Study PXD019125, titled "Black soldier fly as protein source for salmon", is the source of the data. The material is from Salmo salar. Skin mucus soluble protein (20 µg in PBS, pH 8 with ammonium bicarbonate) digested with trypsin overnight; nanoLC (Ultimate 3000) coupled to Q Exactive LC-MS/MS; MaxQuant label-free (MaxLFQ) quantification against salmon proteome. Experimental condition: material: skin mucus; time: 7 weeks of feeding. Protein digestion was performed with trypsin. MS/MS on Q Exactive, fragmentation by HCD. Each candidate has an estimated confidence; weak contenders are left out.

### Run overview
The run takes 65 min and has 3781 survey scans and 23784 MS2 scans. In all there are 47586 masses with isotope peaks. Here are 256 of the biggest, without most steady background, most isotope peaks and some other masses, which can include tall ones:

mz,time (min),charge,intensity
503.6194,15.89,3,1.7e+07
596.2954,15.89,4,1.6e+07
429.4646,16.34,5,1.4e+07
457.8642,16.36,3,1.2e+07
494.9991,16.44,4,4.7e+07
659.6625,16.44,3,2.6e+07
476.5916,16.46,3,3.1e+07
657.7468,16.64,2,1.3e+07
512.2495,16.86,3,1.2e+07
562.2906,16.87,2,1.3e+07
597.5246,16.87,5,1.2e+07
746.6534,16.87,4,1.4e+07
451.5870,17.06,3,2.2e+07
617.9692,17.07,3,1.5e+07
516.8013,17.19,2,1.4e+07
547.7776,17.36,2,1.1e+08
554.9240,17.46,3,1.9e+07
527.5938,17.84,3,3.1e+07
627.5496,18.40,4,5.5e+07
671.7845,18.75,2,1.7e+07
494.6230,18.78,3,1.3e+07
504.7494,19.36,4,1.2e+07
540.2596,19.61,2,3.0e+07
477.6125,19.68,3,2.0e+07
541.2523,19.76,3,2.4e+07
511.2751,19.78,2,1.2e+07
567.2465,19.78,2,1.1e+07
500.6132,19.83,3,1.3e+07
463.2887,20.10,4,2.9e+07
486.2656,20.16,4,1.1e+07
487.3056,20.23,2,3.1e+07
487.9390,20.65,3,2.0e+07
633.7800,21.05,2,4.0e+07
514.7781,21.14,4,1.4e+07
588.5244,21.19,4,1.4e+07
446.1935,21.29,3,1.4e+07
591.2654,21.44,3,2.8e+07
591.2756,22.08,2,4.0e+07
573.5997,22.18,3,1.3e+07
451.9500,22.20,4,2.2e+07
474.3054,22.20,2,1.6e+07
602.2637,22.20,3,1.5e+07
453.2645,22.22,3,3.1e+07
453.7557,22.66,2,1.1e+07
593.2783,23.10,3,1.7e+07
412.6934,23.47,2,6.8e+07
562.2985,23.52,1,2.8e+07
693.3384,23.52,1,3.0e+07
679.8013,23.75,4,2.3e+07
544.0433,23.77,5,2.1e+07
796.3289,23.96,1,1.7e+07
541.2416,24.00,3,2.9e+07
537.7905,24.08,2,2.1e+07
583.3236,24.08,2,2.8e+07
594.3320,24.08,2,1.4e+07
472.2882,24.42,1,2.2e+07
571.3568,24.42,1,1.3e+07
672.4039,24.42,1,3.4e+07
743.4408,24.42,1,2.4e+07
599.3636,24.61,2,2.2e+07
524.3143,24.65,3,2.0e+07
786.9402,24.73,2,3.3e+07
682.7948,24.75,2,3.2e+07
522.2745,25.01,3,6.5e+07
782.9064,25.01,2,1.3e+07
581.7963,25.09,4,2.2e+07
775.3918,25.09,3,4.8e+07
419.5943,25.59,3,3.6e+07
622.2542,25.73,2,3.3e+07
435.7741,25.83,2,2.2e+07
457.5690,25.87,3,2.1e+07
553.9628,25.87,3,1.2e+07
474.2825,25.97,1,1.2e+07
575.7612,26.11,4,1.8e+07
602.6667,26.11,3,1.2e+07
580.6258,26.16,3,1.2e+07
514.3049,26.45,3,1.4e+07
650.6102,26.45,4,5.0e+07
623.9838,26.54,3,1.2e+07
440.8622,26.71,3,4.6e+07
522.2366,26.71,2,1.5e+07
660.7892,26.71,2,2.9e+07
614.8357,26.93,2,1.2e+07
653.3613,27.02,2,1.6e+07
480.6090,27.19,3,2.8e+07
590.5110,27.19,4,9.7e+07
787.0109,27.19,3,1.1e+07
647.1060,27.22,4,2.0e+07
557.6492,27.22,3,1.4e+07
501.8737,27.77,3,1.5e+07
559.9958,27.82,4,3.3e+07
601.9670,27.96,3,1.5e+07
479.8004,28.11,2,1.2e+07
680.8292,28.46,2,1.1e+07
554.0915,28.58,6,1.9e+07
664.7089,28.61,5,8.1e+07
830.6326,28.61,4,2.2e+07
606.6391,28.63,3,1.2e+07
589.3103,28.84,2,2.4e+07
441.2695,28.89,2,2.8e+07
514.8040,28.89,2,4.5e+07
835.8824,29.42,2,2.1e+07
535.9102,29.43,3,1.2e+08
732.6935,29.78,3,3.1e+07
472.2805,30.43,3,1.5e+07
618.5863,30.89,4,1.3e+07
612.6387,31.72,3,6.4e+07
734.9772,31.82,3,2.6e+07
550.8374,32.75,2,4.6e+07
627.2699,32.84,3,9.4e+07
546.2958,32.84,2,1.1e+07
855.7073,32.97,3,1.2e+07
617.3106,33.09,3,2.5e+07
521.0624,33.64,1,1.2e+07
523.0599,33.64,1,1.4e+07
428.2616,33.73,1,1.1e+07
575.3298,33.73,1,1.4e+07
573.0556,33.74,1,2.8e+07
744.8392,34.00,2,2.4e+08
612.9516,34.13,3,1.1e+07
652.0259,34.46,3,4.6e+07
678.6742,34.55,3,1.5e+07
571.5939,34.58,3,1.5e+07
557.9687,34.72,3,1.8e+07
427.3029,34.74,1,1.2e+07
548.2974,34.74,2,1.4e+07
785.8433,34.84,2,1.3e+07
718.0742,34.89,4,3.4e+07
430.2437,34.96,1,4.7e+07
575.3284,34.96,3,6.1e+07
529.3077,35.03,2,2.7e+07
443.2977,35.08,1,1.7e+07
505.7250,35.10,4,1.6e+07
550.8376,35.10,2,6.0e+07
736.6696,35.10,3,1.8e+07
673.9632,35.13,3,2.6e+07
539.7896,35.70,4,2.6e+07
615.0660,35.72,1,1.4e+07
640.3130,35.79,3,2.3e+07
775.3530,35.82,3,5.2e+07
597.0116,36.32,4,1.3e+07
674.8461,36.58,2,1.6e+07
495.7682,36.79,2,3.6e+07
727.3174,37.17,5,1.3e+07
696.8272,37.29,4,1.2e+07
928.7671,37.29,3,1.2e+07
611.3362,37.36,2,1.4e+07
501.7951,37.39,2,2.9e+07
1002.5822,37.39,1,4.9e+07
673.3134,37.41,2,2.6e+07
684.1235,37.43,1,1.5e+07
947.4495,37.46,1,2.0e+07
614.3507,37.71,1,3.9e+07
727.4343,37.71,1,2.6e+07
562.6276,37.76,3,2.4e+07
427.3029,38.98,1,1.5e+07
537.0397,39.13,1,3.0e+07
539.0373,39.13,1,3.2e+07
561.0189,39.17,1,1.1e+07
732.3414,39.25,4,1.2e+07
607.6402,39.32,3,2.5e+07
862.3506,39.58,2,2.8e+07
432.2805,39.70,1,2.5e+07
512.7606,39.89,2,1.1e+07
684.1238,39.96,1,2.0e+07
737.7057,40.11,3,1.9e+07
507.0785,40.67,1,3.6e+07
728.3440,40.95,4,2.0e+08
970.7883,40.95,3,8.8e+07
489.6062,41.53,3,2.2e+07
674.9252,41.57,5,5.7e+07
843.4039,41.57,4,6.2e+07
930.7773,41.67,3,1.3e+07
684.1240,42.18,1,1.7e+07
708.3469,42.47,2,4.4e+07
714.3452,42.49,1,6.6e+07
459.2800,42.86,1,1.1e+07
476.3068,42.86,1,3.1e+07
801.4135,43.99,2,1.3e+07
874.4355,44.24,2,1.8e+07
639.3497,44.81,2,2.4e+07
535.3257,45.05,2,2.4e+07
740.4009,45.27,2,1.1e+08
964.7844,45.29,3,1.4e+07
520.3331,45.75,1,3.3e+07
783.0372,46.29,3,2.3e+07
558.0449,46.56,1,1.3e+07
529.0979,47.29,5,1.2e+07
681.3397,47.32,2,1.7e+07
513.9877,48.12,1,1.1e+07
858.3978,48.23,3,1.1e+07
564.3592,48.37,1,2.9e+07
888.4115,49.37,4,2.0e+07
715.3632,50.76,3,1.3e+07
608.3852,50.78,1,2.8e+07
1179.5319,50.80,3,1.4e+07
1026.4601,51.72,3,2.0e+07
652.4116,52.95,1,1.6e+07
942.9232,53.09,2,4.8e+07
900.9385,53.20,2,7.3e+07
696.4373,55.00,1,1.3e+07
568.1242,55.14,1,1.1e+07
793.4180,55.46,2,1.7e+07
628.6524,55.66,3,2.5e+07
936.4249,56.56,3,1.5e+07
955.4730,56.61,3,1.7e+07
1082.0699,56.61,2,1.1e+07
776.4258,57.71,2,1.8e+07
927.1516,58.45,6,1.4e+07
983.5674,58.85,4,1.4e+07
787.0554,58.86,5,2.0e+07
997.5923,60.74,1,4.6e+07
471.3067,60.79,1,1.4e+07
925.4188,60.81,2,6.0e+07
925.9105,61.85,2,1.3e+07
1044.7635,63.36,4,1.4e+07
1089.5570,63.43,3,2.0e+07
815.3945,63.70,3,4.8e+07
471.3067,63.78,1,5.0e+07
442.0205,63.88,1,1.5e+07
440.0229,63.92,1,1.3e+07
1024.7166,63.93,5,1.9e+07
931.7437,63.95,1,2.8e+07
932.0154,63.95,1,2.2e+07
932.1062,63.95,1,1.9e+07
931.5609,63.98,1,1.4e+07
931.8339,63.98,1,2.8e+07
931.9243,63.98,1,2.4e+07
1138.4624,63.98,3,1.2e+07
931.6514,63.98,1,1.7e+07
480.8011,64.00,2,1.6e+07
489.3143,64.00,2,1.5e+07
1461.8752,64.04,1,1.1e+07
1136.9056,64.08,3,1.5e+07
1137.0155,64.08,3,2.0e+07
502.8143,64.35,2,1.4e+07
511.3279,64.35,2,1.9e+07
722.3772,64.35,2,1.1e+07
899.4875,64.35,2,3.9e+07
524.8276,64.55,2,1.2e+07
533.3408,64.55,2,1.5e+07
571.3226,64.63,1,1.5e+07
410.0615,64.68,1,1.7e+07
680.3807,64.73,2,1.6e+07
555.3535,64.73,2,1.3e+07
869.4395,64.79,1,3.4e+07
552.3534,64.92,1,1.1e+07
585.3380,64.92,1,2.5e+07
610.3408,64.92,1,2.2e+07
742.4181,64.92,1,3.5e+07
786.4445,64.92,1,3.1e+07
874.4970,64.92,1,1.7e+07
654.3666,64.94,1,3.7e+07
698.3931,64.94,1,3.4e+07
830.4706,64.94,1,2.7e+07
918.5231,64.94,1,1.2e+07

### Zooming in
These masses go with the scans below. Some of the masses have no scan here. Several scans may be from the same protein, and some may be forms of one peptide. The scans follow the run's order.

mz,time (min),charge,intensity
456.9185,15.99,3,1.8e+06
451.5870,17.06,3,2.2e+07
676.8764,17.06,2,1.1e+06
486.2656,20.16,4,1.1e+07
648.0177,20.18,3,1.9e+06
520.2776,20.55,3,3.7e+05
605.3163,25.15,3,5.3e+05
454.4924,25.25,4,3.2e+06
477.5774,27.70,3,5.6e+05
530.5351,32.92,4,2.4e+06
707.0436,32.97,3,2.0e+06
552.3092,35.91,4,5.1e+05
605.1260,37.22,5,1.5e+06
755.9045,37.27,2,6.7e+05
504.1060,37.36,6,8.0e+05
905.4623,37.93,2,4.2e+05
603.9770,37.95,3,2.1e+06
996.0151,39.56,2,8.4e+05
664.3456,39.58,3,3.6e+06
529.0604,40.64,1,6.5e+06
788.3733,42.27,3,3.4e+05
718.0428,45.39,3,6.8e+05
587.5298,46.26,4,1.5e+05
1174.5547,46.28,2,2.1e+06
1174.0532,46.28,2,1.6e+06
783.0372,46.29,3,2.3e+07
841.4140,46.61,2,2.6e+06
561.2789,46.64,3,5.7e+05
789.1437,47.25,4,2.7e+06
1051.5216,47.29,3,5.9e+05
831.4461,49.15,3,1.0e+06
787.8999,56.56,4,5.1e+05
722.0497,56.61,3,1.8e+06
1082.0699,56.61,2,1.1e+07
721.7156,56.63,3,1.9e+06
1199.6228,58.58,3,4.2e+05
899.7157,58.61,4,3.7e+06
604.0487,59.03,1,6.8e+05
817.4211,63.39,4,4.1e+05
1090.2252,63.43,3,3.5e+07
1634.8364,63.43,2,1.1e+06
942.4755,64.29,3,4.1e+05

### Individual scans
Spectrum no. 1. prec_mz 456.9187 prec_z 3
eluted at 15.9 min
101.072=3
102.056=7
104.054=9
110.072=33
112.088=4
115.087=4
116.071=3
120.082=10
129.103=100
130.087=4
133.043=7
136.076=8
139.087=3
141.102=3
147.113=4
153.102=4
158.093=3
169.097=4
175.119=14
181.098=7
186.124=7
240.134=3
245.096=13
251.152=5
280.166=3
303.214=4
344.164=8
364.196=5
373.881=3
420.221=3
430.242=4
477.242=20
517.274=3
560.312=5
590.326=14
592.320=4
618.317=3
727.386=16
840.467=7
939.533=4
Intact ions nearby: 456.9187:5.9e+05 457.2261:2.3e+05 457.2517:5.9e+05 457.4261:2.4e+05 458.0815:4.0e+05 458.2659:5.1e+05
What each peak is: 175.119 = y1 +R, 420.221 = y4 +GTS, 477.242 = y5 +G, 590.326 = y6 +L, 727.386 = y7 +H, 364.196 = y7 2+, 840.467 = y8 +I, 939.533 = y9 +V, 592.320 = y11 2+ +PM[Oxidation], 186.124 = b2 +GK, 158.093 = y1-NH3, 169.097 = b2-NH3, 344.164 = int PM[Oxidation]V, 104.054 = imm(M), 110.072 = imm(H), 112.088 = imm(R-NH3)
Possible peptides:
  GKPM[Oxidation]VIHLGGTSR: high

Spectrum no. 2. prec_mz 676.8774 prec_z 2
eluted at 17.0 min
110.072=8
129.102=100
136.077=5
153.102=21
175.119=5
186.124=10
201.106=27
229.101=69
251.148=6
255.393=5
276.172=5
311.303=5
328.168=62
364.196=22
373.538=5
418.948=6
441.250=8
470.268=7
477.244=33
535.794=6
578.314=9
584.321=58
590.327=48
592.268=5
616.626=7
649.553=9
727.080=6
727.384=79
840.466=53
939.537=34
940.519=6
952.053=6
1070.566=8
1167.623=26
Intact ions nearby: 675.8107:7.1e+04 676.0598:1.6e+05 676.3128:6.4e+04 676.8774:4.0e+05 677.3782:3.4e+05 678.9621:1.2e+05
Against scan 1, the neutral mass is about 15.99 Da lighter. Recurring here: that scan's b2, y1, y5, y6, y7, y7 2+, y8 and y9. Moved by the same mass, divided by the ion's charge: scan 1's y11 2+ to 584.321.
What each peak is: 175.119 = y1 +R, 477.244 = y5, 590.327 = y6 +L, 727.384 = y7 +H, 364.196 = y7 2+, 840.466 = y8 +I, 939.537 = y9 +V, 470.268 = y9 2+, 1070.566 = y10 +M, 535.794 = y10 2+, 1167.623 = y11 +P, 584.321 = y11 2+, 186.124 = b2 +GK, 201.106 = int PM-CO, 229.101 = int PM, 251.148 = int IH, 328.168 = int PMV, 441.250 = int PMVI, 578.314 = int PMVIH, 110.072 = imm(H)
Possible peptides:
  GKPMVIHLGGTSR: high

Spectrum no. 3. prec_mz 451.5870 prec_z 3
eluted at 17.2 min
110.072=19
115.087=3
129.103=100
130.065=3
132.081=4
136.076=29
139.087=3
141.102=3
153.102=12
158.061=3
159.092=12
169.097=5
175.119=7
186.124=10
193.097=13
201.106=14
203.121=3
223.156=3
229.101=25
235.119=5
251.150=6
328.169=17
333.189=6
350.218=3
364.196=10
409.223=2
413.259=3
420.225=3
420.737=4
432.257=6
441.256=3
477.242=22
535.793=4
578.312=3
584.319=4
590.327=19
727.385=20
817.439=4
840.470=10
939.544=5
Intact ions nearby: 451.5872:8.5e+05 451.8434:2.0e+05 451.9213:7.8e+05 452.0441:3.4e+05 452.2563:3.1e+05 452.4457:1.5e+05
The same neutral mass as scan 2, at another charge and at about the same time. Recurring here: that scan's y5, y6, y7, y7 2+, y8, y9, y10 2+ and y11 2+.
What each peak is: 175.119 = y1 +R, 420.225 = y4 +GTS, 477.242 = y5 +G, 590.327 = y6 +L, 727.385 = y7 +H, 364.196 = y7 2+, 840.470 = y8 +I, 420.737 = y8 2+, 939.544 = y9 +V, 535.793 = y10 2+ +M, 584.319 = y11 2+ +P, 186.124 = b2 +GK, 169.097 = b2-NH3, 328.169 = int PMV, 350.218 = int VIH, 441.256 = int PMVI, 578.312 = int PMVIH, 110.072 = imm(H)
Possible peptides:
  GKPMVIHLGGTSR: high

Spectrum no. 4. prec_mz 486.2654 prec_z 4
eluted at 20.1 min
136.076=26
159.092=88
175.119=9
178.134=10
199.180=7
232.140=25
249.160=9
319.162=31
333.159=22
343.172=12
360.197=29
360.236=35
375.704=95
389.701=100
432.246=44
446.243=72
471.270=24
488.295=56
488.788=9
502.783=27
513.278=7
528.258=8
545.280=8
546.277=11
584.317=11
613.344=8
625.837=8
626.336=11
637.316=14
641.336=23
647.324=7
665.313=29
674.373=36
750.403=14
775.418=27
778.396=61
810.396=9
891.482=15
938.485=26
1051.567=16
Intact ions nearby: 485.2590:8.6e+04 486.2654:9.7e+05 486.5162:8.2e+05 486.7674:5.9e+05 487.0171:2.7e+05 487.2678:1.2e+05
What each peak is: 360.236 = y3 +GRK, 488.295 = y4 +Q, 674.373 = y5 +W, 775.418 = y6 +T, 938.485 = y7 +Y, 1051.567 = y8 +I, 513.278 = b5, 641.336 = b6 +Q, 778.396 = b7 +H, 389.701 = b7 2+, 891.482 = b8 +I, 446.243 = b8 2+, 502.783 = b9 2+ +I, 584.317 = b10 2+ +Y, 471.270 = y4-NH3, 625.837 = b11-H2O 2+, 613.344 = a6, 750.403 = a7, 343.172 = int GRE, 136.076 = imm(Y), 159.092 = imm(W), 626.336 = b11-H2O 2+ isotope
Possible peptides:
  LGGREQHIIYTWQGRK: high

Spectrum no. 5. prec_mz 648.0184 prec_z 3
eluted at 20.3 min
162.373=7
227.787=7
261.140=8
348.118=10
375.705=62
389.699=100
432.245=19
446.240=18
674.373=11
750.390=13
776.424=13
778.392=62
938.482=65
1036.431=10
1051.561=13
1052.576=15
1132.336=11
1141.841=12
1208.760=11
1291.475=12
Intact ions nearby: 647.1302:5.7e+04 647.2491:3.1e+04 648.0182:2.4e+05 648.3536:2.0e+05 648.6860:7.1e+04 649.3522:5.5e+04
Same neutral mass as scan 4, at another charge and at about the same time. Recurring here: scan 4's b7, b7 2+, b8 2+, y5, y7 and y8.
What each peak is: 674.373 = y5, 938.482 = y7 +YT, 1051.561 = y8 +I, 778.392 = b7, 389.699 = b7 2+, 446.240 = b8 2+ +I
Possible peptides:
  LGGREQHIIYTWQGRK: fairly high

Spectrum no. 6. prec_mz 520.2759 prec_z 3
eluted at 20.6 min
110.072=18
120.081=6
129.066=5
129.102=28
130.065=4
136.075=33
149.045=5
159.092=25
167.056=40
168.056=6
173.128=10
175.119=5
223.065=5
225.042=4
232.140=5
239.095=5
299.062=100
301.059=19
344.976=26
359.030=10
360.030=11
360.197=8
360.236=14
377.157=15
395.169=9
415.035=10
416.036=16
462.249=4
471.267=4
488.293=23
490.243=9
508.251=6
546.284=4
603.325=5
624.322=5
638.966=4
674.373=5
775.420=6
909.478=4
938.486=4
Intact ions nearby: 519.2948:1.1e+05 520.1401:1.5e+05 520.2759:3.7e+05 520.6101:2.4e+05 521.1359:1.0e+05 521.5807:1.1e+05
Relative to scan 4, this peptide measures about 383.23 Da lighter. Recurring here: that scan's y3, y4, y5, y6 and y7. Shifted by that mass: scan 4's b7 to 395.169 (b3 here), b8 to 508.251 (b4 here).
What each peak is: 360.236 = y3 +GRK, 488.293 = y4 +Q, 674.373 = y5 +W, 775.420 = y6 +T, 938.486 = y7 +Y, 395.169 = b3 +EQH, 508.251 = b4 +I, 129.102 = y1-H2O, 471.267 = y4-NH3, 377.157 = b3-H2O, 490.243 = b4-H2O, 603.325 = b5-H2O, 110.072 = imm(H), 136.075 = imm(Y), 159.092 = imm(W)
Possible peptides:
  EQHIIYTWQGRK: high

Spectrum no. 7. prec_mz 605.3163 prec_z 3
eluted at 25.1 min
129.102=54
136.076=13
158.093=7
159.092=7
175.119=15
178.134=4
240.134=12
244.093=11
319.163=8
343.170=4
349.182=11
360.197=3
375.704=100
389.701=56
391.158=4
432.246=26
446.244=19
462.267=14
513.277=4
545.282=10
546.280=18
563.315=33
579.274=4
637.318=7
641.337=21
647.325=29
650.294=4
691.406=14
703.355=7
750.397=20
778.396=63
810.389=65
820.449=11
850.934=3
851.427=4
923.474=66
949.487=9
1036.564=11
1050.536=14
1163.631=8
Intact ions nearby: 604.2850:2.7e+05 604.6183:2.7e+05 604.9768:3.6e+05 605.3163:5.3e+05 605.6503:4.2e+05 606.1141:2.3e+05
Against scan 4, the neutral mass is about 128.11 Da lighter. Shared peaks include that scan's b5, b6, b7, b7 2+ and b8 2+. Shifted by that mass: that scan's y4 to 360.197 (y3 here), y5 to 546.280 (y4 here), y6 to 647.325 (y5 here), y7 to 810.389 (y6 here), y8 to 923.474 (y7 here).
What each peak is: 175.119 = y1 +R, 360.197 = y3 +QG, 546.280 = y4 +W, 647.325 = y5 +T, 810.389 = y6 +Y, 923.474 = y7 +I, 1036.564 = y8 +I, 850.934 = y14 2+, 513.277 = b5, 641.337 = b6 +Q, 778.396 = b7 +H, 389.701 = b7 2+, 446.244 = b8 2+ +I, 158.093 = y1-NH3, 343.170 = y3-NH3, 750.397 = a7, 136.076 = imm(Y), 159.092 = imm(W)
Possible peptides:
  LGGREQHIIYTWQGR: fairly high

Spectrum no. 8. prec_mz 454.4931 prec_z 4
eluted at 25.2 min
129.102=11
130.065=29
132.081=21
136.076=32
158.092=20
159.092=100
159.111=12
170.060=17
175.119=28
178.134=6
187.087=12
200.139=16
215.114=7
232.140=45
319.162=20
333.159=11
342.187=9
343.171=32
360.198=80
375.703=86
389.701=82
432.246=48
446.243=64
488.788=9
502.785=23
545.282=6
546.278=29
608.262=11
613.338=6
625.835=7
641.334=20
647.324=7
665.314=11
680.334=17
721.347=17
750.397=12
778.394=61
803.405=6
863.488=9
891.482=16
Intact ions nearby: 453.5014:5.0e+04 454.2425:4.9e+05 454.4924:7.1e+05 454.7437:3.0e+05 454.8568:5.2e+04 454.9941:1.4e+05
What each peak is: 175.119 = y1 +R, 232.140 = y2 +G, 360.198 = y3 +Q, 546.278 = y4 +W, 647.324 = y5 +T, 641.334 = b6, 778.394 = b7 +H, 389.701 = b7 2+, 891.482 = b8 +I, 446.243 = b8 2+, 502.785 = b9 2+ +I, 158.092 = y1-NH3, 215.114 = y2-NH3, 342.187 = y3-H2O, 343.171 = y3-NH3, 625.835 = b11-H2O 2+, 200.139 = a3, 613.338 = a6, 750.397 = a7, 863.488 = a8, 136.076 = imm(Y), 159.092 = imm(W)
Possible peptides:
  LGGREQHIIYTWQGR isolated at M+1: high

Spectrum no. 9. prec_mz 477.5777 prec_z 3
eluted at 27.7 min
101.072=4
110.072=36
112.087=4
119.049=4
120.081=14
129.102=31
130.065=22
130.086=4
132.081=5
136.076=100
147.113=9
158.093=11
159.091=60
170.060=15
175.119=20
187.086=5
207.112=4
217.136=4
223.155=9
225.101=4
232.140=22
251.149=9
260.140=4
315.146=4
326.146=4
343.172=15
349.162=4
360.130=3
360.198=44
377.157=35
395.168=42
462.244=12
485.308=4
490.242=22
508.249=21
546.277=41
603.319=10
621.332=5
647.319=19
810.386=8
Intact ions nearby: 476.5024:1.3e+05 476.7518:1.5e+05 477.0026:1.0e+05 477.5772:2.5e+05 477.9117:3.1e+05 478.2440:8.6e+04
Against scan 6, this peptide measures about 128.09 Da lighter. The peaks in common include that scan's b3 and b4. Shifted by that mass: scan 6's y3 to 232.140 (y2 here), y4 to 360.198 (y3 here), y5 to 546.277 (y4 here), y6 to 647.319 (y5 here), y7 to 810.386 (y6 here).
What each peak is: 175.119 = y1 +R, 232.140 = y2 +G, 360.198 = y3 +Q, 546.277 = y4 +W, 647.319 = y5 +T, 810.386 = y6 +Y, 462.244 = y7 2+ +I, 395.168 = b3 +EQH, 508.249 = b4 +I, 621.332 = b5 +I, 158.093 = y1-NH3, 343.172 = y3-NH3, 377.157 = b3-H2O, 490.242 = b4-H2O, 603.319 = b5-H2O, 223.155 = int HI-CO, 251.149 = int HI, 315.146 = int WQ, 101.072 = imm(Q), 110.072 = imm(H), 112.087 = imm(R-NH3), 136.076 = imm(Y), 159.091 = imm(W)
Possible peptides:
  EQHIIYTWQGR: high

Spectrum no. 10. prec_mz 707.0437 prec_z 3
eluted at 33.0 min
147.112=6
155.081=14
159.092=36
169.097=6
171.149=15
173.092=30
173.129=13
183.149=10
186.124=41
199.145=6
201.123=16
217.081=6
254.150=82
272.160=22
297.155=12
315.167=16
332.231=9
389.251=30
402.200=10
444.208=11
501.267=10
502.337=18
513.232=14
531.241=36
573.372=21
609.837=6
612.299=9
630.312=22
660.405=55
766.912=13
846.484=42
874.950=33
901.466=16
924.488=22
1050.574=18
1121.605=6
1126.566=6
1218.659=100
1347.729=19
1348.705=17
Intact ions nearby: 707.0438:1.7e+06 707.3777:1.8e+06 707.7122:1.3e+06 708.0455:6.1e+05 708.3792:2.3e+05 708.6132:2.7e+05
What each peak is: 147.112 = y1 +K, 332.231 = y3 +GK, 389.251 = y4 +G, 502.337 = y5 +L, 573.372 = y6 +A, 660.405 = y7 +S, 846.484 = y8 +W, 1050.574 = y10 +GF, 1121.605 = y11 +A, 1218.659 = y12 +P, 609.837 = y12 2+, 1347.729 = y13 +E, 766.912 = y15 2+ +GK, 874.950 = y17 2+ +SE, 924.488 = y18 2+ +V, 173.092 = b2 +AT, 272.160 = b3 +V, 901.466 = b9, 1126.566 = b12 +PAG, 155.081 = b2-H2O, 254.150 = b3-H2O, 169.097 = int PA, 171.149 = int VV-CO, 173.129 = int TV-CO, 186.124 = int GK, 199.145 = int VV, 201.123 = int TV, 217.081 = int SE, 297.155 = int EGK-H2O, 315.167 = int EGK, 402.200 = int SEGK, 444.208 = int EGKE, 159.092 = imm(W)
Possible peptides:
  ATVVSEGKEPAGFWSALGGKK: high

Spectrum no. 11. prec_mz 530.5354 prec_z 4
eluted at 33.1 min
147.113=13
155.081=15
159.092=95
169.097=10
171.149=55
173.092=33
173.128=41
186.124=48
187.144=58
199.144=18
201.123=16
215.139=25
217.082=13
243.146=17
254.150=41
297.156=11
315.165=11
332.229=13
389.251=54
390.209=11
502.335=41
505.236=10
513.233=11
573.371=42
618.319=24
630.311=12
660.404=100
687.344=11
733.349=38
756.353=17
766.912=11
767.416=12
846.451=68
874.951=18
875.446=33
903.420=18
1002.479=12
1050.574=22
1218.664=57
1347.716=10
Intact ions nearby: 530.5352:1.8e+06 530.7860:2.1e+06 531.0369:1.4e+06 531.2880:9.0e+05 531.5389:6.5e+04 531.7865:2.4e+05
The same neutral mass as scan 10, at another charge and at about the same time. Shared peaks include scan 10's y5, y6, y7, y10, y12, y13, y15 2+ and y17 2+.
What each peak is: 147.113 = y1 +K, 332.229 = y3 +GK, 389.251 = y4 +G, 502.335 = y5 +L, 573.371 = y6 +A, 660.404 = y7 +S, 1050.574 = y10 +GFW, 1218.664 = y12 +PA, 1347.716 = y13 +E, 766.912 = y15 2+ +GK, 874.951 = y17 2+ +SE, 173.092 = b2 +AT, 155.081 = b2-H2O, 254.150 = b3-H2O, 169.097 = int PA, 171.149 = int VV-CO, 173.128 = int TV-CO, 186.124 = int GK, 199.144 = int VV, 201.123 = int TV, 217.082 = int SE, 243.146 = int GGK, 297.156 = int EGK-H2O, 315.165 = int EGK, 159.092 = imm(W), 767.416 = y15 2+ isotope, 875.446 = y17 2+ isotope
Possible peptides:
  ATVVSEGKEPAGFWSALGGKK: high

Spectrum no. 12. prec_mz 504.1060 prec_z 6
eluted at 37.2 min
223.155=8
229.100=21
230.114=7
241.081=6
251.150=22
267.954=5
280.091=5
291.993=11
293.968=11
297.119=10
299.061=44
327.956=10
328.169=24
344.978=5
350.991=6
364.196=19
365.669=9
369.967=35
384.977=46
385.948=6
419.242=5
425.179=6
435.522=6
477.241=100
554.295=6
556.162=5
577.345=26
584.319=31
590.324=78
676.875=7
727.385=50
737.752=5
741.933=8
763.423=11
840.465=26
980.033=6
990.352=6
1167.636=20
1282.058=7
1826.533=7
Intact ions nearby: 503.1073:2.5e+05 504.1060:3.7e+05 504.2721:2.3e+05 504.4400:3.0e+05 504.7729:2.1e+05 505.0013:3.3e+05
Against scan 2, this peptide measures about 1666.85 Da heavier. Recurring here: that scan's y5, y6, y7, y7 2+, y8, y11 and y11 2+.
What each peak is: 477.241 = y5, 590.324 = y6 +L, 727.385 = y7 +H, 364.196 = y7 2+, 840.465 = y8 +I, 1167.636 = y11 +PMV, 584.319 = y11 2+, 676.875 = y13 2+ +GK, 980.033 = y18 2+, 223.155 = int HL-CO, 229.100 = int PM, 230.114 = int TQ, 251.150 = int HL, 328.169 = int PMV, 419.242 = int PAHL
Possible peptides:
  VTQGQEPAHLMSLFKGKPMVIHLGGTSR: fairly high

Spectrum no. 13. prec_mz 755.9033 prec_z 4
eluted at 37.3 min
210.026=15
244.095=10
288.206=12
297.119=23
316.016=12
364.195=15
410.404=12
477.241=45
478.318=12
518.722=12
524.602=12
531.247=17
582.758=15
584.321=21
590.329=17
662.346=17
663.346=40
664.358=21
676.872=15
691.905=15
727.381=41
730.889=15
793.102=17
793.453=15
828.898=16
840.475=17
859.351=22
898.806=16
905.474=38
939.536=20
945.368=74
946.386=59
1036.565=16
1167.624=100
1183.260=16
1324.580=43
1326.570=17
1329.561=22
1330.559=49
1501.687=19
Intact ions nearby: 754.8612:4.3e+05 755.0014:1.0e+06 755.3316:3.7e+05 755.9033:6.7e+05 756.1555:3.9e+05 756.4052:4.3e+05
What each peak is: 477.241 = y5, 590.329 = y6 +L, 727.381 = y7 +H, 364.195 = y7 2+, 840.475 = y8 +I, 939.536 = y9 +V, 1167.624 = y11 +PM, 584.321 = y11 2+, 676.872 = y13 2+ +GK, 1036.565 = y19 2+, 793.102 = y22 3+ +PAH, 730.889 = y27 4+
Possible peptides:
  VTQGQEPAHLMSLFKGKPMVIHLGGTSR isolated at M+1: fairly high

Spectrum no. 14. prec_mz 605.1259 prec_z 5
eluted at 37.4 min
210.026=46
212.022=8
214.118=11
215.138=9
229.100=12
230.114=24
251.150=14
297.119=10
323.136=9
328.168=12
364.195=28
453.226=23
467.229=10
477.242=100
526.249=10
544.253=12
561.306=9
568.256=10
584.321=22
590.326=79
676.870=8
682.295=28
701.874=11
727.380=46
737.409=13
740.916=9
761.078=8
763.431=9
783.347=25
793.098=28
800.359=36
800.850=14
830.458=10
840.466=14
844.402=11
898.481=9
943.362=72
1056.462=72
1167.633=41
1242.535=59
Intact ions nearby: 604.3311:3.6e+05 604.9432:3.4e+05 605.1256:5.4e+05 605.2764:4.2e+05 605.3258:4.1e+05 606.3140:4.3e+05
What each peak is: 477.242 = y5, 590.326 = y6 +L, 727.380 = y7 +H, 364.195 = y7 2+, 840.466 = y8 +I, 1167.633 = y11 +PMV, 584.321 = y11 2+, 676.870 = y13 2+ +GK, 740.916 = y14 2+ +K, 793.098 = y22 3+, 328.168 = int PMV, 453.226 = int AHLM
Possible peptides:
  VTQGQEPAHLMSLFKGKPMVIHLGGTSR isolated at M+2: fairly high

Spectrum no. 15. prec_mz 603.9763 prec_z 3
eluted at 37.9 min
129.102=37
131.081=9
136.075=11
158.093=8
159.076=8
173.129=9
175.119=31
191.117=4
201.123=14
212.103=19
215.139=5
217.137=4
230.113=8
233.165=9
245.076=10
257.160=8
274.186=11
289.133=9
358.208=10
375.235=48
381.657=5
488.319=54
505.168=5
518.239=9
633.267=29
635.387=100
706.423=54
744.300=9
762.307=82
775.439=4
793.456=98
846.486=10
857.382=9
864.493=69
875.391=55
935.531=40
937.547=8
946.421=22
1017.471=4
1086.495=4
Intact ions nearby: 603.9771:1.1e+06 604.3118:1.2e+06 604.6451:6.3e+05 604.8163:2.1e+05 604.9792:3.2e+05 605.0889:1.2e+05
What each peak is: 175.119 = y1 +R, 274.186 = y2 +V, 375.235 = y3 +T, 488.319 = y4 +L, 635.387 = y5 +F, 706.423 = y6 +A, 793.456 = y7 +S, 864.493 = y8 +A, 935.531 = y9 +A, 289.133 = b2 +KC[Carbamidomethyl], 518.239 = b4 +TQ, 633.267 = b5 +D, 762.307 = b6 +E, 381.657 = b6 2+, 875.391 = b7 +L, 946.421 = b8 +A, 1017.471 = b9 +A, 158.093 = y1-NH3, 257.160 = y2-NH3, 358.208 = y3-NH3, 775.439 = y7-H2O, 846.486 = y8-H2O, 744.300 = b6-H2O, 857.382 = b7-H2O, 1086.495 = b10-H2O, 131.081 = int AS-CO, 159.076 = int AS, 173.129 = int TV-CO, 201.123 = int TV, 212.103 = int TQ-H2O, 215.139 = int LT, 230.113 = int TQ, 245.076 = int DE, 505.168 = int C[Carbamidomethyl]TQD
Possible peptides:
  KC[Carbamidomethyl]TQDELAASAFLTVR: high

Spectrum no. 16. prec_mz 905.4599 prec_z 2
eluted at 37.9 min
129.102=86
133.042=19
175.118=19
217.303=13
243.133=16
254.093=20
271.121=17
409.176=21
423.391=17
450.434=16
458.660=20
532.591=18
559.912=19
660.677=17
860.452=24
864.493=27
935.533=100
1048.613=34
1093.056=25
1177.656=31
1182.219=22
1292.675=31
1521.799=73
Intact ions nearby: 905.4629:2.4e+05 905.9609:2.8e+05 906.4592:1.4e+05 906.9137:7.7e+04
The same neutral mass as scan 15, in a different charge state and at about the same time. The peaks in common include scan 15's y1, y8 and y9.
What each peak is: 175.118 = y1 +R, 864.493 = y8, 935.533 = y9 +A, 1048.613 = y10 +L, 1177.656 = y11 +E, 1292.675 = y12 +D, 1521.799 = y14 +TQ, 271.121 = b2-H2O, 243.133 = int EL, 133.042 = imm(C(cam))
Possible peptides:
  KC[Carbamidomethyl]TQDELAASAFLTVR: fairly high

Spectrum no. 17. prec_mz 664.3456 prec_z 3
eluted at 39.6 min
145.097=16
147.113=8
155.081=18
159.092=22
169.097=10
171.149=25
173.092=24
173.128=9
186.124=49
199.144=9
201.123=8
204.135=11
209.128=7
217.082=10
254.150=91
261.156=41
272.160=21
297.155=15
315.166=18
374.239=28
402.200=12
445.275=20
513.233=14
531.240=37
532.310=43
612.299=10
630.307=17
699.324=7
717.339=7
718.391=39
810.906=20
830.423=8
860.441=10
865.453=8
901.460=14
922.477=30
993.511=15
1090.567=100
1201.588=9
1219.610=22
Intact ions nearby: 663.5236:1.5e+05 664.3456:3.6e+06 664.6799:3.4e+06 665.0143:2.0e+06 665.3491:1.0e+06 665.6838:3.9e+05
Compared with scan 10, the neutral mass is about 128.09 Da lighter. Shared peaks include scan 10's b2, b3, b9 and y1. Moved by the same mass: that scan's y3 to 204.135 (y2 here), y4 to 261.156 (y3 here), y5 to 374.239 (y4 here), y6 to 445.275 (y5 here), y7 to 532.310 (y6 here).
What each peak is: 147.113 = y1 +K, 204.135 = y2 +G, 261.156 = y3 +G, 374.239 = y4 +L, 445.275 = y5 +A, 532.310 = y6 +S, 718.391 = y7 +W, 865.453 = y8 +F, 922.477 = y9 +G, 993.511 = y10 +A, 1090.567 = y11 +P, 1219.610 = y12 +E, 810.906 = y16 2+, 860.441 = y17 2+ +V, 173.092 = b2 +AT, 272.160 = b3 +V, 901.460 = b9, 186.124 = y2-H2O, 1201.588 = y12-H2O, 155.081 = b2-H2O, 254.150 = b3-H2O, 145.097 = a2, 169.097 = int PA, 171.149 = int VV-CO, 173.128 = int TV-CO, 199.144 = int VV, 201.123 = int TV, 217.082 = int SE, 297.155 = int EGK-H2O, 315.166 = int EGK, 402.200 = int SEGK, 159.092 = imm(W)
Possible peptides:
  ATVVSEGKEPAGFWSALGGK: high

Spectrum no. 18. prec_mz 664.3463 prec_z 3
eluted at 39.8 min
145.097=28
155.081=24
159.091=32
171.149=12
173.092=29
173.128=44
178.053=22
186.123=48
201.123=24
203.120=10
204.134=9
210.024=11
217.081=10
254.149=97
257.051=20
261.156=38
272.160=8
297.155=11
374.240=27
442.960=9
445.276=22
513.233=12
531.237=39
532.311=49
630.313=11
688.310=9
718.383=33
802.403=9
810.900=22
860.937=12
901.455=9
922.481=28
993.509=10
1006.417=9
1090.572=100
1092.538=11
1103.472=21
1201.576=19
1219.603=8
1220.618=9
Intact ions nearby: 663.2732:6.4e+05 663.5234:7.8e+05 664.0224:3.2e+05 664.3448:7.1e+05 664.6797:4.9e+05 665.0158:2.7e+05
Same precursor as scan 17 and at about the same time. Shared peaks include scan 17's y5, y6, y7, y9, y10, y11, y12 and y16 2+.
What each peak is: 204.134 = y2 +GK, 261.156 = y3 +G, 374.240 = y4 +L, 445.276 = y5 +A, 532.311 = y6 +S, 718.383 = y7 +W, 922.481 = y9 +GF, 993.509 = y10 +A, 1090.572 = y11 +P, 1219.603 = y12 +E, 810.900 = y16 2+, 173.092 = b2 +AT, 272.160 = b3 +V, 901.455 = b9, 186.123 = y2-H2O, 802.403 = y16-NH3 2+, 155.081 = b2-H2O, 254.149 = b3-H2O, 145.097 = a2, 173.128 = int TV-CO, 201.123 = int TV, 217.081 = int SE, 159.091 = imm(W)
Possible peptides:
  ATVVSEGKEPAGFWSALGGK: high

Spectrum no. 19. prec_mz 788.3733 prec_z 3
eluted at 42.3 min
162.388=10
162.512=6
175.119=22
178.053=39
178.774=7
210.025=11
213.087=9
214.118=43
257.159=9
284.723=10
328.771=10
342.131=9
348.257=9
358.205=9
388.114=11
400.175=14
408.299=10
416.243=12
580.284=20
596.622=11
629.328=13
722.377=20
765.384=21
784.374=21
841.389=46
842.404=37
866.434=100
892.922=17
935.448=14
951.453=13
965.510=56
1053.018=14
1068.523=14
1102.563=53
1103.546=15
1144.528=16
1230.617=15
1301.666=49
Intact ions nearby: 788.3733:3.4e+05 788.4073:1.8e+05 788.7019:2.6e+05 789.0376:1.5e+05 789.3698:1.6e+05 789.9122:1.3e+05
What each peak is: 175.119 = y1 +R, 765.384 = y7, 866.434 = y8 +T, 965.510 = y9 +V, 1102.563 = y10 +H, 1230.617 = y11 +Q, 1301.666 = y12 +A, 722.377 = y14 2+ +AA, 214.118 = b3 +GVG, 1144.528 = y22-H2O 2+
Possible peptides:
  GVGATEEEM[Oxidation]AAAQHVTSFLGGER: fairly high

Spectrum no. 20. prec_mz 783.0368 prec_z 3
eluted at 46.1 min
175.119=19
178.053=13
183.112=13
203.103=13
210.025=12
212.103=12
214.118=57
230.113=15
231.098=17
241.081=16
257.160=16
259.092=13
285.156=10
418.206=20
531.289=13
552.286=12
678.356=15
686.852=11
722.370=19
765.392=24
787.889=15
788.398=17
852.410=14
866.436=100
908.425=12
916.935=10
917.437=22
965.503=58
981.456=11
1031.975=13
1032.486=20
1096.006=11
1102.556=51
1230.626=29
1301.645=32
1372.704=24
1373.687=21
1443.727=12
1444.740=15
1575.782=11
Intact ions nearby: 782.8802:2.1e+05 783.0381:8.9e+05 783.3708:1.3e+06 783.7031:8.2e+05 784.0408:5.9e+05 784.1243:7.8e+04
Relative to scan 19, this peptide measures about 16.01 Da lighter. Shared peaks include scan 19's y1, y7, y8, y9, y10, y11, y12 and y14 2+.
What each peak is: 175.119 = y1 +R, 418.206 = y4 +GGE, 531.289 = y5 +L, 678.356 = y6 +F, 765.392 = y7 +S, 866.436 = y8 +T, 965.503 = y9 +V, 1102.556 = y10 +H, 1230.626 = y11 +Q, 1301.645 = y12 +A, 1372.704 = y13 +A, 686.852 = y13 2+, 1443.727 = y14 +A, 722.370 = y14 2+, 787.889 = y15 2+ +M, 852.410 = y16 2+ +E, 916.935 = y17 2+ +E, 981.456 = y18 2+ +E, 1031.975 = y19 2+ +T, 1096.006 = y21 2+ +GA, 214.118 = b3 +GVG, 285.156 = b4 +A, 908.425 = y17-NH3 2+, 257.160 = a4, 203.103 = int TE-CO, 212.103 = int GAT-H2O, 230.113 = int GAT, 231.098 = int TE, 241.081 = int EE-H2O, 259.092 = int EE, 917.437 = y17 2+ isotope, 1032.486 = y19 2+ isotope, 1444.740 = y14 isotope
Possible peptides:
  GVGATEEEMAAAQHVTSFLGGER: high

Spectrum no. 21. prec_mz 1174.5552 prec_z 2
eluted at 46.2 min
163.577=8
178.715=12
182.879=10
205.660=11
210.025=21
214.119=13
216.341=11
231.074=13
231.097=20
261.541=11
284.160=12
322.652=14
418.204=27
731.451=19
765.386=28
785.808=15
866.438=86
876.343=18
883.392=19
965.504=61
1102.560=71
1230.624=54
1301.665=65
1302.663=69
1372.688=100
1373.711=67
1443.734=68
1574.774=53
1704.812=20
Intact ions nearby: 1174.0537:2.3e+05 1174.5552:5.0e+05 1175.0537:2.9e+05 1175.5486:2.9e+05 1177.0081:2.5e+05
What each peak is: 418.204 = y4, 765.386 = y7 +SFL, 866.438 = y8 +T, 965.504 = y9 +V, 1102.560 = y10 +H, 1230.624 = y11 +Q, 1301.665 = y12 +A, 1372.688 = y13 +A, 1443.734 = y14 +A, 1574.774 = y15 +M, 214.119 = b3 +GVG, 231.097 = int TE, 1302.663 = y12 isotope
Possible peptides:
  GVGATEEEMAAAQHVTSFLGGER isolated at M+1: high

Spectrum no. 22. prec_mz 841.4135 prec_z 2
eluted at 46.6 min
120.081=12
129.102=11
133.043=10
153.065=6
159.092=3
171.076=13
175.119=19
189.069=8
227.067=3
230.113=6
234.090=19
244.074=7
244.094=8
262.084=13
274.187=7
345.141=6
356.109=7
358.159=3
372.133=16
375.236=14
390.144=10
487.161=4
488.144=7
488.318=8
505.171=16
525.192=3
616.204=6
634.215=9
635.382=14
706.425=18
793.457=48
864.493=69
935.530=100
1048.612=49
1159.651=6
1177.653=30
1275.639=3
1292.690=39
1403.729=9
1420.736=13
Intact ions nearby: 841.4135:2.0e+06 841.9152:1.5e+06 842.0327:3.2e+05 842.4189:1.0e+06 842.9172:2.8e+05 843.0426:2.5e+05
Relative to scan 16, this peptide measures about 128.09 Da lighter. Shared peaks include scan 16's y1, y8, y9, y10, y11 and y12.
What each peak is: 175.119 = y1 +R, 274.187 = y2 +V, 375.236 = y3 +T, 488.318 = y4 +L, 635.382 = y5 +F, 706.425 = y6 +A, 793.457 = y7 +S, 864.493 = y8 +A, 935.530 = y9 +A, 1048.612 = y10 +L, 1177.653 = y11 +E, 1292.690 = y12 +D, 1420.736 = y13 +Q, 262.084 = b2 +C[Carbamidomethyl]T, 390.144 = b3 +Q, 505.171 = b4 +D, 634.215 = b5 +E, 1159.651 = y11-H2O, 1403.729 = y13-NH3, 244.074 = b2-H2O, 372.133 = b3-H2O, 487.161 = b4-H2O, 488.144 = b4-NH3, 616.204 = b5-H2O, 133.043 = a1, 234.090 = a2, 230.113 = int TQ, 244.094 = int QD, 345.141 = int TQD, 358.159 = int DEL, 120.081 = imm(F)
Possible peptides:
  C[Carbamidomethyl]TQDELAASAFLTVR: high

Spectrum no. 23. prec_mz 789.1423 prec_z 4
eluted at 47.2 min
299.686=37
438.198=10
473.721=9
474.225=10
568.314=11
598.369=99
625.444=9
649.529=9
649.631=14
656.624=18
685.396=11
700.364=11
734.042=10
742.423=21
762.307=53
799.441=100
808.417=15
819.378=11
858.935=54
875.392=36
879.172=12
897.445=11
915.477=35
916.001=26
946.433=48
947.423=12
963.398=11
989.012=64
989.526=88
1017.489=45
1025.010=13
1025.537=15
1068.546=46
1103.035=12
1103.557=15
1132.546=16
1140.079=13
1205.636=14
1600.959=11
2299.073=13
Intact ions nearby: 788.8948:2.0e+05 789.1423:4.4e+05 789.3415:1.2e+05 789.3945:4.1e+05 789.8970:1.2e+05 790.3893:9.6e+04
What each peak is: 598.369 = y5, 299.686 = y5 2+, 685.396 = y6 +S, 742.423 = y7 +G, 799.441 = y8 +G, 1132.546 = y11 +DSM, 808.417 = y15 2+, 858.935 = y16 2+ +T, 915.477 = y17 2+ +L, 989.012 = y18 2+ +F, 1103.557 = y21 2+ +ASA, 762.307 = b6, 875.392 = b7 +L, 438.198 = b7 2+, 946.433 = b8 +A, 473.721 = b8 2+, 1103.035 = b20-NH3 2+, 474.225 = b8 2+ isotope
Possible peptides:
  KC[Carbamidomethyl]TQDELAASAFLTVRLDDSMGGSPVQVR isolated at M+2: fairly high

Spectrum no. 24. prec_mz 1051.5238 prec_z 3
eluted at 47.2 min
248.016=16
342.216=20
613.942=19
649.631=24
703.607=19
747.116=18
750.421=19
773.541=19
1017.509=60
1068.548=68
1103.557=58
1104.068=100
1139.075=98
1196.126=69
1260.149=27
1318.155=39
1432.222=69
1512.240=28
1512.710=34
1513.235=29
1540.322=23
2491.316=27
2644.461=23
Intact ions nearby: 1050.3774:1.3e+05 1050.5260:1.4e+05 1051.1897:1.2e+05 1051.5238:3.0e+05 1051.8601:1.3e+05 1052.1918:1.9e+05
What each peak is: 1017.509 = y10, 1103.557 = y21 2+, 1139.075 = y22 2+ +A, 1260.149 = y24 2+ +EL, 1432.222 = y27 2+ +TQD, 1512.240 = y28 2+ +C[Carbamidomethyl]
Possible peptides:
  KC[Carbamidomethyl]TQDELAASAFLTVRLDDSMGGSPVQVR isolated at M+1: low

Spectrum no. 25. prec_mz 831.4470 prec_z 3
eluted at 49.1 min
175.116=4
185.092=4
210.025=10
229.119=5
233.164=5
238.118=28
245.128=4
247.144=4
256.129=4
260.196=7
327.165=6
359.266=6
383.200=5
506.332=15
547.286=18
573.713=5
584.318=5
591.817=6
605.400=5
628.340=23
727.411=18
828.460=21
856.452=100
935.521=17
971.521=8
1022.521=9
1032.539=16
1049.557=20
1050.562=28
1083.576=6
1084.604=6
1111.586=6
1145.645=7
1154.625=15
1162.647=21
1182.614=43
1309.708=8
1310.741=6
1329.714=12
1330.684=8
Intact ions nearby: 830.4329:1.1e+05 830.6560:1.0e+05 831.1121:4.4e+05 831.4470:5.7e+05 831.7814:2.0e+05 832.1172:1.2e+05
What each peak is: 260.196 = y2 +LK, 359.266 = y3 +V, 506.332 = y4 +F, 605.400 = y5 +V, 935.521 = y8 +TND, 1049.557 = y9 +N, 1162.647 = y10 +L, 1309.708 = y11 +F, 628.340 = b6, 727.411 = b7 +V, 856.452 = b8 +E, 1111.586 = b11 +PSA, 1182.614 = b12 +A, 591.817 = b12 2+, 1032.539 = y9-NH3, 383.200 = b4-NH3, 1022.521 = b10-H2O, 547.286 = b11-H2O 2+, 828.460 = a8, 1083.576 = a11, 185.092 = int PS, 229.119 = int VE, 238.118 = int PSA-H2O, 247.144 = int VF, 256.129 = int PSA, 327.165 = int PSAA, 1050.562 = y9 isotope
Possible peptides:
  ATRAVEVEPSAAFLNTNDVFVLK isolated at M+1: high

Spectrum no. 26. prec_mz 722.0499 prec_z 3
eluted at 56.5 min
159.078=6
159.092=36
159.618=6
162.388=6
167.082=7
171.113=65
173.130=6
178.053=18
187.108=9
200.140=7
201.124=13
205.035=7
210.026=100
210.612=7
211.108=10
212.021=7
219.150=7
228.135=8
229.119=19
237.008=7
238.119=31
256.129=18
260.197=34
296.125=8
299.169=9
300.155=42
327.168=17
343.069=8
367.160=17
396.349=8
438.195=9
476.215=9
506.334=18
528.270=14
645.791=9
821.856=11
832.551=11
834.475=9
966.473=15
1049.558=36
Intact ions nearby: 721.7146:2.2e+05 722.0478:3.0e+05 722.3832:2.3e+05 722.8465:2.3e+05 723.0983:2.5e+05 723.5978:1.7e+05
What each peak is: 260.197 = y2 +LK, 506.334 = y4 +FV, 834.475 = y7 +NDV, 1049.558 = y9 +NT, 171.113 = b2 +AV, 300.155 = b3 +E, 528.270 = b5 +VE, 238.119 = int PSA-H2O, 256.129 = int PSA, 327.168 = int PSAA, 476.215 = int NDVF
Possible peptides:
  AVEVEPSAAFLNTNDVFVLK isolated at M+1: fairly high

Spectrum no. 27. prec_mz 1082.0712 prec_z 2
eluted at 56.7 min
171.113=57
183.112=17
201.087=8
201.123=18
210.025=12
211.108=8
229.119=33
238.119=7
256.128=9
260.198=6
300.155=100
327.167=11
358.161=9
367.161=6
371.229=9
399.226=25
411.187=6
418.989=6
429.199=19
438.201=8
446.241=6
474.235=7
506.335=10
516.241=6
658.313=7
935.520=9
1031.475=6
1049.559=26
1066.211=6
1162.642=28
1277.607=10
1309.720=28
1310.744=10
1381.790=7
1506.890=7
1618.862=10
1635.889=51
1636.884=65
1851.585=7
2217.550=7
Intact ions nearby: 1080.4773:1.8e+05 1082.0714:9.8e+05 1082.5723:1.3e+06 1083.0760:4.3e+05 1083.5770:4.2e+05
What each peak is: 260.198 = y2 +LK, 506.335 = y4 +FV, 935.520 = y8, 1049.559 = y9 +N, 1162.642 = y10 +L, 1309.720 = y11 +F, 1635.889 = y15, 171.113 = b2 +AV, 300.155 = b3 +E, 399.226 = b4 +V, 1618.862 = y15-NH3, 371.229 = a4, 201.123 = int VE-CO, 211.108 = int VE-H2O, 229.119 = int VE, 238.119 = int PSA-H2O, 256.128 = int PSA, 327.167 = int PSAA, 358.161 = int EVE, 446.241 = int AFLN, 474.235 = int PSAAF, 1636.884 = y15 isotope
Possible peptides:
  AVEVEPSAAFLNTNDVFVLK: high

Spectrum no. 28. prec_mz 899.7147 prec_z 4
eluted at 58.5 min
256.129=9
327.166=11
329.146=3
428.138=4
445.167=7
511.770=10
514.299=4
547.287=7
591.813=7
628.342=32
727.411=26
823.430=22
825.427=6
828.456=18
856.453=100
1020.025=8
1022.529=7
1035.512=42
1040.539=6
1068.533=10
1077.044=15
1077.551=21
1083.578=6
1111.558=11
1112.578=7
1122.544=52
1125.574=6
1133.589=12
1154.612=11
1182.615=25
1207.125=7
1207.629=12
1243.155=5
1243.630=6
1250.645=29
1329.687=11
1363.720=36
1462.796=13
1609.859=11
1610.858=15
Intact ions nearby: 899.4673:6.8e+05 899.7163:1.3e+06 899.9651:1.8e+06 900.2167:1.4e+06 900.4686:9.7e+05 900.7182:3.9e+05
What each peak is: 823.430 = y6, 1035.512 = y8 +PD, 1122.544 = y9 +S, 1250.645 = y10 +K, 1363.720 = y11 +L, 1462.796 = y12 +V, 1609.859 = y13 +F, 1020.025 = y17 2+, 1077.044 = y18 2+ +N, 1133.589 = y19 2+ +L, 1207.125 = y20 2+ +F, 628.342 = b6, 727.411 = b7 +V, 856.453 = b8 +E, 1040.539 = b10 +PS, 1182.615 = b12 +AA, 591.813 = b12 2+, 1329.687 = b13 +F, 1068.533 = y18-NH3 2+, 1022.529 = b10-H2O, 511.770 = b10-H2O 2+, 547.287 = b11-H2O 2+, 828.456 = a8, 1154.612 = a12, 256.129 = int PSA, 327.166 = int PSAA, 329.146 = int NDV, 445.167 = int NTND, 1077.551 = y18 2+ isotope, 1207.629 = y20 2+ isotope, 1610.858 = y13 isotope
Possible peptides:
  ATRAVEVEPSAAFLNTNDVFVLKSPDAMFLWR isolated at M+1: fairly high

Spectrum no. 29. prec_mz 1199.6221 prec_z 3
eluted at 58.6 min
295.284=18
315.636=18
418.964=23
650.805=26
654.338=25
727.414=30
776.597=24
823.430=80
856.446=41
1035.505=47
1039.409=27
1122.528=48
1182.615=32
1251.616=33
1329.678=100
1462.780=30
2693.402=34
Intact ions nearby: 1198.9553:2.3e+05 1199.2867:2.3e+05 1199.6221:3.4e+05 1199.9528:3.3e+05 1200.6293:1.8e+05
What each peak is: 823.430 = y6, 1035.505 = y8 +PD, 1122.528 = y9 +S, 1462.780 = y12 +VLK, 727.414 = b7, 856.446 = b8 +E, 1182.615 = b12, 1329.678 = b13 +F
Possible peptides:
  ATRAVEVEPSAAFLNTNDVFVLKSPDAMFLWR isolated at M+2: fairly high

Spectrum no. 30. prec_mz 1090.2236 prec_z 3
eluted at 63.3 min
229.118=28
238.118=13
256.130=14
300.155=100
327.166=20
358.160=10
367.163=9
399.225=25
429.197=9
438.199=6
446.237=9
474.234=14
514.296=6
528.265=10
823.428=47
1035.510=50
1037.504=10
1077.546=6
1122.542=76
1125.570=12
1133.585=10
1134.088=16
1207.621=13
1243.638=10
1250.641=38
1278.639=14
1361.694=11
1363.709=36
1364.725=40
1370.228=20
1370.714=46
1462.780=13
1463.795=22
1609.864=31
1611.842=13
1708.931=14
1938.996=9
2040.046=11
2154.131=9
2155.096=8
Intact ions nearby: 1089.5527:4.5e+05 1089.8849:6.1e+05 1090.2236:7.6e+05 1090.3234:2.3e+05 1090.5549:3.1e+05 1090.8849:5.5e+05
What each peak is: 823.428 = y6, 1035.510 = y8 +PD, 1122.542 = y9 +S, 1250.641 = y10 +K, 1363.709 = y11 +L, 1462.780 = y12 +V, 1609.864 = y13 +F, 1708.931 = y14 +V, 1938.996 = y16 +N[Deamidated]D, 2040.046 = y17 +T, 1077.546 = y18 2+ +N, 1134.088 = y19 2+ +L, 1207.621 = y20 2+ +F, 1278.639 = y22 2+ +AA, 1370.714 = y24 2+ +PS, 300.155 = b3 +AVE, 399.225 = b4 +V, 528.265 = b5 +E, 1125.570 = y19-NH3 2+, 1361.694 = y24-H2O 2+, 229.118 = int VE, 238.118 = int PSA-H2O, 256.130 = int PSA, 327.166 = int PSAA, 358.160 = int EVE, 474.234 = int PSAAF, 1364.725 = y11 isotope, 1463.795 = y12 isotope
Possible peptides:
  AVEVEPSAAFLNTN[Deamidated]DVFVLKSPDAMFLWR isolated at M+1: low
  AVEVEPSAAFLN[Deamidated]TNDVFVLKSPDAMFLWR isolated at M+1: very low

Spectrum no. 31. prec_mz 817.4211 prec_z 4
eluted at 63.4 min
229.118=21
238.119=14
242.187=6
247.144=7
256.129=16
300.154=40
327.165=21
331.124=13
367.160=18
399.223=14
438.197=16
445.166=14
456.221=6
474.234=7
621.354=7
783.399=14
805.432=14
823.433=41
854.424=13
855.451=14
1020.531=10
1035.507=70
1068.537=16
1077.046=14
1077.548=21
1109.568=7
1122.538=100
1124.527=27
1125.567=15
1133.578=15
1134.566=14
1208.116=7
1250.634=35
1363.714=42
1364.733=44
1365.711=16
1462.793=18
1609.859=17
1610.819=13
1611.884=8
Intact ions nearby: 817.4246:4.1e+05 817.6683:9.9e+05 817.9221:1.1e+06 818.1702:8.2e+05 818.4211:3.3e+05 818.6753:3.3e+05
Against scan 27, this peptide measures about 1103.53 Da heavier. Shared peaks include that scan's b3 and b4. Shifted by that mass: that scan's y2 to 1363.714 (y11 here), y4 to 1609.859 (y13 here).
What each peak is: 621.354 = y4, 823.433 = y6 +AM, 1035.507 = y8 +PD, 1122.538 = y9 +S, 1250.634 = y10 +K, 1363.714 = y11 +L, 1462.793 = y12 +V, 1609.859 = y13 +F, 805.432 = y13 2+, 1077.046 = y18 2+, 1133.578 = y19 2+ +L, 300.154 = b3 +AVE, 399.223 = b4 +V, 783.399 = b8, 854.424 = b9 +A, 1068.537 = y18-NH3 2+, 229.118 = int VE, 238.119 = int PSA-H2O, 242.187 = int LK, 247.144 = int VF, 256.129 = int PSA, 327.165 = int PSAA, 331.124 = int TND, 445.166 = int NTND, 474.234 = int PSAAF, 1077.548 = y18 2+ isotope
Possible peptides:
  AVEVEPSAAFLNTNDVFVLKSPDAMFLWR: high

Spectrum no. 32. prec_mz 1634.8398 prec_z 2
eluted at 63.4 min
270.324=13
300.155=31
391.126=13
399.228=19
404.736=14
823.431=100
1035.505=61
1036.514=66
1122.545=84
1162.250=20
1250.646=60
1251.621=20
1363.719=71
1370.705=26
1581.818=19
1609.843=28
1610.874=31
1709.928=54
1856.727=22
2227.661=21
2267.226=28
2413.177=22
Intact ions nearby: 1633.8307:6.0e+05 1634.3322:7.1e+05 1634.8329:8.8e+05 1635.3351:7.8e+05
What each peak is: 823.431 = y6, 1035.505 = y8 +PD, 1122.545 = y9 +S, 1250.646 = y10 +K, 1363.719 = y11 +L, 1609.843 = y13 +FV, 300.155 = b3 +AVE, 399.228 = b4 +V, 1036.514 = y8 isotope
Possible peptides:
  AVEVEPSAAFLNTNDVFVLKSPDAMFLWR isolated at M+2: medium
  AVEVEPSAAFLNTN[Deamidated]DVFVLKSPDAMFLWR isolated at M+1: very low
  AVEVEPSAAFLN[Deamidated]TNDVFVLKSPDAMFLWR isolated at M+1: very low

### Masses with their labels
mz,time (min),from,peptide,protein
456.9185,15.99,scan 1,GKPM[Oxidation]VIHLGGTSR,Gelsolin (A0A1S3PAL0)
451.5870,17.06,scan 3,GKPMVIHLGGTSR,Gelsolin (A0A1S3PAL0)
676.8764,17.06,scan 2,GKPMVIHLGGTSR,Gelsolin (A0A1S3PAL0)
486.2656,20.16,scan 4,LGGREQHIIYTWQGRK,Gelsolin (A0A1S3PAL0)
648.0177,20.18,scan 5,LGGREQHIIYTWQGRK,Gelsolin (A0A1S3PAL0)
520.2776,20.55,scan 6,EQHIIYTWQGRK,Gelsolin (A0A1S3PAL0)
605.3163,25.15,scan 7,LGGREQHIIYTWQGR,Gelsolin (A0A1S3PAL0)
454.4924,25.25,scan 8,LGGREQHIIYTWQGR isolated at M+1,Gelsolin (A0A1S3PAL0)
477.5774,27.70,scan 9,EQHIIYTWQGR,Gelsolin (A0A1S3PAL0)
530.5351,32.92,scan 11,ATVVSEGKEPAGFWSALGGKK,Gelsolin (A0A1S3PAL0)
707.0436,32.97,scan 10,ATVVSEGKEPAGFWSALGGKK,Gelsolin (A0A1S3PAL0)
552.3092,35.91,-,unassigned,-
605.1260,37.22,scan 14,VTQGQEPAHLMSLFKGKPMVIHLGGTSR isolated at M+2,Gelsolin (A0A1S3PAL0)
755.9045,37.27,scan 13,VTQGQEPAHLMSLFKGKPMVIHLGGTSR isolated at M+1,Gelsolin (A0A1S3PAL0)
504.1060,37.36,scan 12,VTQGQEPAHLMSLFKGKPMVIHLGGTSR,Gelsolin (A0A1S3PAL0)
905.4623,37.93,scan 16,KC[Carbamidomethyl]TQDELAASAFLTVR,Gelsolin (A0A1S3PAL0)
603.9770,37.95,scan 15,KC[Carbamidomethyl]TQDELAASAFLTVR,Gelsolin (A0A1S3PAL0)
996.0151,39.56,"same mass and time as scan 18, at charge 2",ATVVSEGKEPAGFWSALGGK,Gelsolin (A0A1S3PAL0)
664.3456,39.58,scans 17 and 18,ATVVSEGKEPAGFWSALGGK,Gelsolin (A0A1S3PAL0)
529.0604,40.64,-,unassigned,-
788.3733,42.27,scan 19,GVGATEEEM[Oxidation]AAAQHVTSFLGGER,Gelsolin (A0A1S3PAL0)
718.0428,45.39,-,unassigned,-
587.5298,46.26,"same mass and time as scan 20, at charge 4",GVGATEEEMAAAQHVTSFLGGER,Gelsolin (A0A1S3PAL0)
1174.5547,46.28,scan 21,GVGATEEEMAAAQHVTSFLGGER isolated at M+1,Gelsolin (A0A1S3PAL0)
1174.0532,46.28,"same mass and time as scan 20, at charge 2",GVGATEEEMAAAQHVTSFLGGER,Gelsolin (A0A1S3PAL0)
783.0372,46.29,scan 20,GVGATEEEMAAAQHVTSFLGGER,Gelsolin (A0A1S3PAL0)
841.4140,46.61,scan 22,C[Carbamidomethyl]TQDELAASAFLTVR,Gelsolin (A0A1S3PAL0)
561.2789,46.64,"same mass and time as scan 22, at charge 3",C[Carbamidomethyl]TQDELAASAFLTVR,Gelsolin (A0A1S3PAL0)
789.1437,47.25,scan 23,KC[Carbamidomethyl]TQDELAASAFLTVRLDDSMGGSPVQVR isolated at M+2,Gelsolin (A0A1S3PAL0)
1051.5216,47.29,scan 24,KC[Carbamidomethyl]TQDELAASAFLTVRLDDSMGGSPVQVR isolated at M+1 (uncertain),"Gelsolin (A0A1S3PAL0), if the peptide is right"
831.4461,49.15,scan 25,ATRAVEVEPSAAFLNTNDVFVLK isolated at M+1,Gelsolin (A0A1S3PAL0)
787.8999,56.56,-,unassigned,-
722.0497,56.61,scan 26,AVEVEPSAAFLNTNDVFVLK isolated at M+1,Gelsolin (A0A1S3PAL0)
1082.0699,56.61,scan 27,AVEVEPSAAFLNTNDVFVLK,Gelsolin (A0A1S3PAL0)
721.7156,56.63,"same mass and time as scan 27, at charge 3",AVEVEPSAAFLNTNDVFVLK,Gelsolin (A0A1S3PAL0)
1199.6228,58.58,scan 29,ATRAVEVEPSAAFLNTNDVFVLKSPDAMFLWR isolated at M+2,Gelsolin (A0A1S3PAL0)
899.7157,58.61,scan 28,ATRAVEVEPSAAFLNTNDVFVLKSPDAMFLWR isolated at M+1,Gelsolin (A0A1S3PAL0)
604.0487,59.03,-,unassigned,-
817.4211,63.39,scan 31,AVEVEPSAAFLNTNDVFVLKSPDAMFLWR,Gelsolin (A0A1S3PAL0)
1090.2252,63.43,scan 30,AVEVEPSAAFLNTN[Deamidated]DVFVLKSPDAMFLWR isolated at M+1 (uncertain),Gelsolin (A0A1S3PAL0)
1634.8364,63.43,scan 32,AVEVEPSAAFLNTNDVFVLKSPDAMFLWR isolated at M+2 (uncertain),Gelsolin (A0A1S3PAL0)
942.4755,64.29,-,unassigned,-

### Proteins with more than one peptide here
- Scans 1, 2, 3, 4, 5, 6, 7, 8, 9, 10, 11, 12, 13, 14, 15, 16, 17, 18, 19, 20, 21, 22, 23, 25, 26, 27, 28, 29, 30, 31 and 32: 16 peptides of Gelsolin (LOC106584171, A0A1S3PAL0). These scans cover residues 425-496 and 518-593 of its 720 residues. Scan 24 may belong here too.